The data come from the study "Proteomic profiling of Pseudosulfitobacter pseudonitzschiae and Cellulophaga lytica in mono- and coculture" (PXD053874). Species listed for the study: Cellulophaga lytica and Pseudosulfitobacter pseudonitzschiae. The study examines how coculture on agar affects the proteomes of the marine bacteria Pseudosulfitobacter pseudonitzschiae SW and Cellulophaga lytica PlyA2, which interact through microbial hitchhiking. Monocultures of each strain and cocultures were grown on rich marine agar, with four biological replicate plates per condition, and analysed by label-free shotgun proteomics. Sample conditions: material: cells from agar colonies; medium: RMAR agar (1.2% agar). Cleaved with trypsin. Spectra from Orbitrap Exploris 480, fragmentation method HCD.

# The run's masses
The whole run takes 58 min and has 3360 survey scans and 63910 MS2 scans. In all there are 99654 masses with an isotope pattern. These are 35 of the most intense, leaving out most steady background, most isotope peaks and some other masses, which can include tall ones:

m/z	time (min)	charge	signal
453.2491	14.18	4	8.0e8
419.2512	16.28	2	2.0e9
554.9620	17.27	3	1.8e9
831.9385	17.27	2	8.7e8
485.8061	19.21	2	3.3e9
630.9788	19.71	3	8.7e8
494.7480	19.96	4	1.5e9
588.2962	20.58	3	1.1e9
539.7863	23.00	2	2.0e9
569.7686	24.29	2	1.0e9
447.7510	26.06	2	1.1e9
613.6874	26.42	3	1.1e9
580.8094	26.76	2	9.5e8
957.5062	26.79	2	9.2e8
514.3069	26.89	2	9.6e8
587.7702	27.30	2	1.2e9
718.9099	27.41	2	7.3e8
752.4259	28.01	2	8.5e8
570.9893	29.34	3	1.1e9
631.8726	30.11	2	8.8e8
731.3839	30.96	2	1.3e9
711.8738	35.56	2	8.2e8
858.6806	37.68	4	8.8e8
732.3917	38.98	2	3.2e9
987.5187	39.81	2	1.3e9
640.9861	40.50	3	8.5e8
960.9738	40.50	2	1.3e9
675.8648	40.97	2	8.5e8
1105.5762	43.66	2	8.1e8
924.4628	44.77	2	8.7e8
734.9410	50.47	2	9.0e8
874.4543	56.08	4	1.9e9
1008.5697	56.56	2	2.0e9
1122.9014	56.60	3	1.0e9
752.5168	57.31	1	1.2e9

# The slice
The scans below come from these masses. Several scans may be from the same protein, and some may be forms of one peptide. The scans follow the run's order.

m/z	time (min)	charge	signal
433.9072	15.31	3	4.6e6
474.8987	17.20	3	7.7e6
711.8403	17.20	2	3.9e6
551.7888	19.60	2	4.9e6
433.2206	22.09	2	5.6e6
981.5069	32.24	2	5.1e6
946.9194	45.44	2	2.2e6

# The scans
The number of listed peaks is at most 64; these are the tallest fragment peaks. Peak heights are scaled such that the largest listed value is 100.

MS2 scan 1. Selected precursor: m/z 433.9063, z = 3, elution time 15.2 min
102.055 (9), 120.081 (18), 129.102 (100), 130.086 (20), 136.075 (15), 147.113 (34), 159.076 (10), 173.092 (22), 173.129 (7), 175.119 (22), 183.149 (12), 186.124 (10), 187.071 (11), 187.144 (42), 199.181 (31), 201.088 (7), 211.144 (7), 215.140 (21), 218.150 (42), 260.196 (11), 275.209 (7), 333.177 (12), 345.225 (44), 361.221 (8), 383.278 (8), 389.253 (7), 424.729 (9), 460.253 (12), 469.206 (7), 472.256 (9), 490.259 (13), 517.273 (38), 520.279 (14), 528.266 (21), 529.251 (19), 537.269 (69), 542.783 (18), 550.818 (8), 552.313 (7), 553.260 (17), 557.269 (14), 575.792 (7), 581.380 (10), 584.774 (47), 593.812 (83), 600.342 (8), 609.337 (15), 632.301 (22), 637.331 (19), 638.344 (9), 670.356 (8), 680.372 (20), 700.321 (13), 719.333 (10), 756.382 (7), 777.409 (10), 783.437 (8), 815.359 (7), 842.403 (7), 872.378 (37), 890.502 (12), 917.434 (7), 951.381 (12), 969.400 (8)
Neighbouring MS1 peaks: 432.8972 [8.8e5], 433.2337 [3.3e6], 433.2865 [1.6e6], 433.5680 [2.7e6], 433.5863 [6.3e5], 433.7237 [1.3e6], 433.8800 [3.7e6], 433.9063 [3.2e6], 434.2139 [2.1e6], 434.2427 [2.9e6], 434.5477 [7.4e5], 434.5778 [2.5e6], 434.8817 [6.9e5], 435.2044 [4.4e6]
What it could be:
* LIRPTSDGDGLR 99%
Protein: TonB-dependent receptor (Celly_1068, F0REU2)
Annotation: y(1) (175.119), a(2) (199.181), y(3) (345.225), b(3) (383.278), y(4) (460.253), y(5) (517.273), y(10)-18(2+) (528.266), y(10)(2+) (537.269), b(5) (581.380), y(11)(2+) (593.812), y(6) (632.301), y(7) (719.333), b(7) (783.437), y(9) (917.434)

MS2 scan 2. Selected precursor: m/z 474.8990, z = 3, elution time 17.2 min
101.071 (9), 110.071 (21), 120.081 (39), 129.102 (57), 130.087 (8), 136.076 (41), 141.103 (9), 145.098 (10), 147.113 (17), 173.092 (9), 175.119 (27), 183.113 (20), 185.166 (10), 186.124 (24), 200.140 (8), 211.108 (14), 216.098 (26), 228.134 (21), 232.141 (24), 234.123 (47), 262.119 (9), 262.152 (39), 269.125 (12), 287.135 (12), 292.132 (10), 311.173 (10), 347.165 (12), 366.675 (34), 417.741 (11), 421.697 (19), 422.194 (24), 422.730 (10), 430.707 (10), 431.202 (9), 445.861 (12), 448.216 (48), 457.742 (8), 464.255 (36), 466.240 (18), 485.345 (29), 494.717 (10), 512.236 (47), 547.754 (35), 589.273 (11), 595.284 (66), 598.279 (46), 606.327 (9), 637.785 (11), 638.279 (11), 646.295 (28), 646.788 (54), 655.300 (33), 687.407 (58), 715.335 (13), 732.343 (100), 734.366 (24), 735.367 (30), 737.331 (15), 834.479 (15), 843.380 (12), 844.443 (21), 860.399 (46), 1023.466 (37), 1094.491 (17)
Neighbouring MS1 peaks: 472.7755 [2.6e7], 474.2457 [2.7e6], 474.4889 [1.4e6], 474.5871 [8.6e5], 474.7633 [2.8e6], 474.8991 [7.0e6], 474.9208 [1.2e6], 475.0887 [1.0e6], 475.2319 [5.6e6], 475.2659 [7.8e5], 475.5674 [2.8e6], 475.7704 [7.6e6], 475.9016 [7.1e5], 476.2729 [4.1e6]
What it could be:
* INTAYQHFGESR 99%
Protein: TonB-dependent receptor (Celly_1068, F0REU2)
Annotation: imm(Q) (101.071), imm(H) (110.071), imm(F) (120.081), imm(Y) (136.076), int TA-28 (145.098), int TA (173.092), y(1) (175.119), a(2) (200.140), b(2)-17 (211.108), y(4)-17(2+) (216.098), b(2) (228.134), y(2) (262.152), int NTA-18 (269.125), int NTA (287.135), b(3)-18 (311.173), y(6)(2+) (366.675), y(7)-18(2+) (421.697), y(7)-17(2+) (422.194), y(7)(2+) (430.707), y(4) (448.216), y(8)(2+) (512.236), y(9)(2+) (547.754), y(10)-18(2+) (589.273), y(5) (595.284), y(10)(2+) (598.279), y(11)-18(2+) (646.295), y(11)-17(2+) (646.788), y(11)(2+) (655.300), y(6) (732.343), y(7)-17 (843.380), y(7) (860.399), y(8) (1023.466)

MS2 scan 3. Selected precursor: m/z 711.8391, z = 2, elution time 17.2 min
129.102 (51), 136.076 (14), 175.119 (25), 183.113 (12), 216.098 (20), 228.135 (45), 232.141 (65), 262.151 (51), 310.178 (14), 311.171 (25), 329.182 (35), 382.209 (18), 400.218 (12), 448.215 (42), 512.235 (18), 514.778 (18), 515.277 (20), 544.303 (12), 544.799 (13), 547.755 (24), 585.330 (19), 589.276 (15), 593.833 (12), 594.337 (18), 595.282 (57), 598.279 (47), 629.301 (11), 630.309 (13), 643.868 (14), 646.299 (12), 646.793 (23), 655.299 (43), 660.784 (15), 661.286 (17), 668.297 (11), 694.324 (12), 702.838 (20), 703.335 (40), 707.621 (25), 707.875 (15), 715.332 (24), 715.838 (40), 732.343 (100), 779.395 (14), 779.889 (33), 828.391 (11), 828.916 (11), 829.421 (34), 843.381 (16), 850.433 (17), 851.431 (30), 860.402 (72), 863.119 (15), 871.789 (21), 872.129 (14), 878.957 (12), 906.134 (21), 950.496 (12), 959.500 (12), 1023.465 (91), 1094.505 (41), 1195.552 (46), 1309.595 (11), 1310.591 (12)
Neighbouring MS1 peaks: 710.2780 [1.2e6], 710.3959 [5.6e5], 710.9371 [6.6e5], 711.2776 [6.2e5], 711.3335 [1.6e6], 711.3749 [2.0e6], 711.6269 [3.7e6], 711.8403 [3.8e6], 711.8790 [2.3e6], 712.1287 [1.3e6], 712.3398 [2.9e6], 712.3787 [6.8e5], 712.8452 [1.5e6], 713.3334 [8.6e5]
Same neutral mass as scan 2, in a different charge state and at about the same time. The peaks in common include that scan's y(5), y(6), y(7), y(8), y(8)(2+), y(9)(2+), y(10)(2+) and y(11)(2+).
What it could be:
* INTAYQHFGESR 90%
Protein: TonB-dependent receptor (Celly_1068, F0REU2)
Annotation: imm(Y) (136.076), y(1) (175.119), int NT (216.098), b(2) (228.135), y(2) (262.151), b(3)-18 (311.171), b(3) (329.182), b(4)-18 (382.209), b(4) (400.218), y(4) (448.215), y(8)(2+) (512.235), y(9)(2+) (547.755), y(10)-18(2+) (589.276), y(5) (595.282), y(10)(2+) (598.279), y(11)-18(2+) (646.299), y(11)-17(2+) (646.793), y(11)(2+) (655.299), prec-18(2+) (702.838), prec-17(2+) (703.335), y(6) (732.343), y(7)-17 (843.381), y(7) (860.402), y(8) (1023.465), y(9) (1094.505), y(10) (1195.552), y(11) (1309.595), y(11) M+1 (1310.591)

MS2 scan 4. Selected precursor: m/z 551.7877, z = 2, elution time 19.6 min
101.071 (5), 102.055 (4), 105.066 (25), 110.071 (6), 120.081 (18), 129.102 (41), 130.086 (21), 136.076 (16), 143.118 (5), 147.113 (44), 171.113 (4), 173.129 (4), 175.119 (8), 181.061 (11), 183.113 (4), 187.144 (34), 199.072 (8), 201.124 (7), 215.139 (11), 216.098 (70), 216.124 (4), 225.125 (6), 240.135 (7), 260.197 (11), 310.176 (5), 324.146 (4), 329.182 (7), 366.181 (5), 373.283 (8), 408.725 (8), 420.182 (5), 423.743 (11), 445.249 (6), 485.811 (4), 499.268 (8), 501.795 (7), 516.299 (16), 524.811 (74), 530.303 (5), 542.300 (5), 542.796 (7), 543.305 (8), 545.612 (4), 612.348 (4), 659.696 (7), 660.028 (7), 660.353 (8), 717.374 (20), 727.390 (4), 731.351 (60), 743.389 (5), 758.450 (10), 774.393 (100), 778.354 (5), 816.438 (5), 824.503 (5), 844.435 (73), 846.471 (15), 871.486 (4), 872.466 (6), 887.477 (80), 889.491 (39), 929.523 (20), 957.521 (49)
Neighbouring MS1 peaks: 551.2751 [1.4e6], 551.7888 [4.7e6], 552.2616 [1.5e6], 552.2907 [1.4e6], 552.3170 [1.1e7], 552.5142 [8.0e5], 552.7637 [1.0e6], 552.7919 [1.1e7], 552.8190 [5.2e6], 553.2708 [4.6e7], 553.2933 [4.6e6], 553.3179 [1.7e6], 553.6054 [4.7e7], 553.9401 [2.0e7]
What it could be:
* SQLGGGSPMIR 99%
Protein: TonB-dependent receptor (Celly_1068, F0REU2)
Annotation: imm(Q) (101.071), y(1) (175.119), b(2)-17 (199.072), b(2) (216.098), b(3) (329.182), y(4)-17 (499.268), y(4) (516.299), y(6) (660.353), y(7) (717.374), y(8) (774.393), y(9) (887.477)
Further peaks fit a co-eluting peptide: TLMGRGDIIK (2+, m/z 552.32): y(1) (147.113), b(2) (215.139), y(2) (260.197), y(3) (373.283), b(7) (731.351), y(7) (758.450), b(8) (844.435), y(8) (889.491), b(9) (957.521)

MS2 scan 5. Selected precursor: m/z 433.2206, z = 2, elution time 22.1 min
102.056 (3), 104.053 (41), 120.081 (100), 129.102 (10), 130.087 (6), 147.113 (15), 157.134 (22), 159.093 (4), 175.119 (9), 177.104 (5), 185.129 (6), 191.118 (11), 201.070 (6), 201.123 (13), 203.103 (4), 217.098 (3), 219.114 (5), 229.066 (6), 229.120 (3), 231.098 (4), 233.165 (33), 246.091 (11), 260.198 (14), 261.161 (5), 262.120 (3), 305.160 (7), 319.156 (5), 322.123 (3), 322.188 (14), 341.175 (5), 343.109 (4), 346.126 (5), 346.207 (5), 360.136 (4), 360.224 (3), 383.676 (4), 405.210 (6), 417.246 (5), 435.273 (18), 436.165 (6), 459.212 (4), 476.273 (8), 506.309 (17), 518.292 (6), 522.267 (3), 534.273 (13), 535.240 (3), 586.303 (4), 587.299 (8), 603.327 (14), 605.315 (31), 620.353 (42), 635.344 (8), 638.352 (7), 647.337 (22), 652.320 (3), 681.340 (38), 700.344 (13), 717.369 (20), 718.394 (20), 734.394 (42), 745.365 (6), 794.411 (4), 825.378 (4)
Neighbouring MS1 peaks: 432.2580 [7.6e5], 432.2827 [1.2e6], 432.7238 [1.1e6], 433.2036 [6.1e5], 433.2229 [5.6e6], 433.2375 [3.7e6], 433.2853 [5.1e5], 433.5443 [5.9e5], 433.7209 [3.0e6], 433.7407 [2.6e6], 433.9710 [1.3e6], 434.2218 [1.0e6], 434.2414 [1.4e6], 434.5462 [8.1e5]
What it could be:
* MNNAIFR 99%
Protein: TonB-dependent receptor (Celly_1068, F0REU2)
Annotation: imm(M) (104.053), imm(F) (120.081), int AI-28 (157.134), y(1) (175.119), int AI (185.129), b(2)-17 (229.066), int IF-28 (233.165), b(2) (246.091), int IF (261.161), y(2)-17 (305.160), y(2) (322.188), b(3)-17 (343.109), b(3) (360.136), y(3) (435.273), y(4) (506.309), y(5)-17 (603.327), y(5) (620.353), y(6)-17 (717.369), y(6) (734.394)

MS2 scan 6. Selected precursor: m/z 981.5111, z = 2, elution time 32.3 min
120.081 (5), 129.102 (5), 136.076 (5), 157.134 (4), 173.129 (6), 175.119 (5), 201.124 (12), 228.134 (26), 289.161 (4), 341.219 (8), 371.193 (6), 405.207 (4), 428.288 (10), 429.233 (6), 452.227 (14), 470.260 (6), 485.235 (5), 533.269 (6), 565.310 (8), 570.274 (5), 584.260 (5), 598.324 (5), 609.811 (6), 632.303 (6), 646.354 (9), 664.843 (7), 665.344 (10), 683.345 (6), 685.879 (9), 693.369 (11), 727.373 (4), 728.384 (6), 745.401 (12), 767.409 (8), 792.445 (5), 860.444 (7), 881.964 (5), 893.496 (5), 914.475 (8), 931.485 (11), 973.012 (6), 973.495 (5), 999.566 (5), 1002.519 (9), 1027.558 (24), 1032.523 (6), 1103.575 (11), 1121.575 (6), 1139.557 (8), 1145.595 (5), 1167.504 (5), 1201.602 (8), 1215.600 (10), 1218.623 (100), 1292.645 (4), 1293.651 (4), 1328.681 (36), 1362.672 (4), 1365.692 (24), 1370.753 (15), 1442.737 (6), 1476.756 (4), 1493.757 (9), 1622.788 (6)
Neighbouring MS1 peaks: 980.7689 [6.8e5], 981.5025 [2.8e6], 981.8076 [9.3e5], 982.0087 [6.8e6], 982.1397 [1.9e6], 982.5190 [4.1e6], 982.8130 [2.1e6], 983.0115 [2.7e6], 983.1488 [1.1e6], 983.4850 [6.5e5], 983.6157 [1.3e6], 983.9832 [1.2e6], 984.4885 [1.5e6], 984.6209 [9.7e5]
What it could be:
* AISFTNPQTAADVLQNSGK 90%
Protein: TonB-dependent receptor (Celly_1068, F0REU2)
Annotation: imm(F) (120.081), y(1)-18 (129.102), a(2) (157.134), int VLQ (341.219), y(4) (405.207), y(5) (533.269), y(6) (646.354), y(13)(2+) (664.843), y(13)(2+) M+1 (665.344), y(7)-17 (728.384), y(8) (860.444), y(9) (931.485), y(10) (1002.519), y(11) (1103.575), y(13) (1328.681), y(14) (1442.737)

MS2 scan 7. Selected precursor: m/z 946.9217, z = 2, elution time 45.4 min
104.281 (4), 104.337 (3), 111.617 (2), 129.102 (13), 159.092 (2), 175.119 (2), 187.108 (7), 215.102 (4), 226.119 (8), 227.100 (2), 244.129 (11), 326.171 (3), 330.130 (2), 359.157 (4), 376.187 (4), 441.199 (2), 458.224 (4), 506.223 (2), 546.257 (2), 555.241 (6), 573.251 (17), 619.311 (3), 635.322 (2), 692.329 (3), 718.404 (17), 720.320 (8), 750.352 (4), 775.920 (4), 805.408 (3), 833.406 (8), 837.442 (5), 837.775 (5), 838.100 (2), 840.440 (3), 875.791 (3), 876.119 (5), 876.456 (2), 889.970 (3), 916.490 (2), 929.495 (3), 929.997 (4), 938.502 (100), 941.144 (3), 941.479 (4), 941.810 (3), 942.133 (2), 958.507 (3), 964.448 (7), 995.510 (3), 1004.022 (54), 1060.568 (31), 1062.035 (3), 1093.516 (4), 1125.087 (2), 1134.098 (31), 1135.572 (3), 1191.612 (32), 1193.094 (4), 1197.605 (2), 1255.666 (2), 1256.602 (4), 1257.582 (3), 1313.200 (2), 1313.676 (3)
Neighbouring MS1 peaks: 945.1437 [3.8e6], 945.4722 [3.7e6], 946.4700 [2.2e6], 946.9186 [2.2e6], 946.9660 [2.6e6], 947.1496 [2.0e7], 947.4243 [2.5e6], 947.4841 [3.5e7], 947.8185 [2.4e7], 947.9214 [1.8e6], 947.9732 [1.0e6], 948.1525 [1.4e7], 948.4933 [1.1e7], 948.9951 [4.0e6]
What it could be:
* SAEWYYGPQEWFMAK 60%
* another sequence or form 40%
Protein: TonB-dependent receptor (Celly_1068, F0REU2), if the peptide is right
Annotation: y(1)-18 (129.102), imm(W) (159.092), y(9) (1093.516)

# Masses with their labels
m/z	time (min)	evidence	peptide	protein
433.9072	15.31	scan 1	LIRPTSDGDGLR	TonB-dependent receptor (F0REU2)
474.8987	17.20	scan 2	INTAYQHFGESR	TonB-dependent receptor (F0REU2)
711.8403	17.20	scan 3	INTAYQHFGESR	TonB-dependent receptor (F0REU2)
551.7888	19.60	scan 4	SQLGGGSPMIR	TonB-dependent receptor (F0REU2)
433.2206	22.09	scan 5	MNNAIFR	TonB-dependent receptor (F0REU2)
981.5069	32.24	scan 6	AISFTNPQTAADVLQNSGK	TonB-dependent receptor (F0REU2)
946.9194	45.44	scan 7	SAEWYYGPQEWFMAK (uncertain)	TonB-dependent receptor (F0REU2), if the peptide is right

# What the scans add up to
- Scans 1, 2, 3, 4, 5 and 6: 5 peptides of TonB-dependent receptor (Celly_1068, F0REU2). These scans cover residues 126-144, 150-160, 176-182, 355-366 and 398-409 of its 803 residues. Scan 7 may belong here too.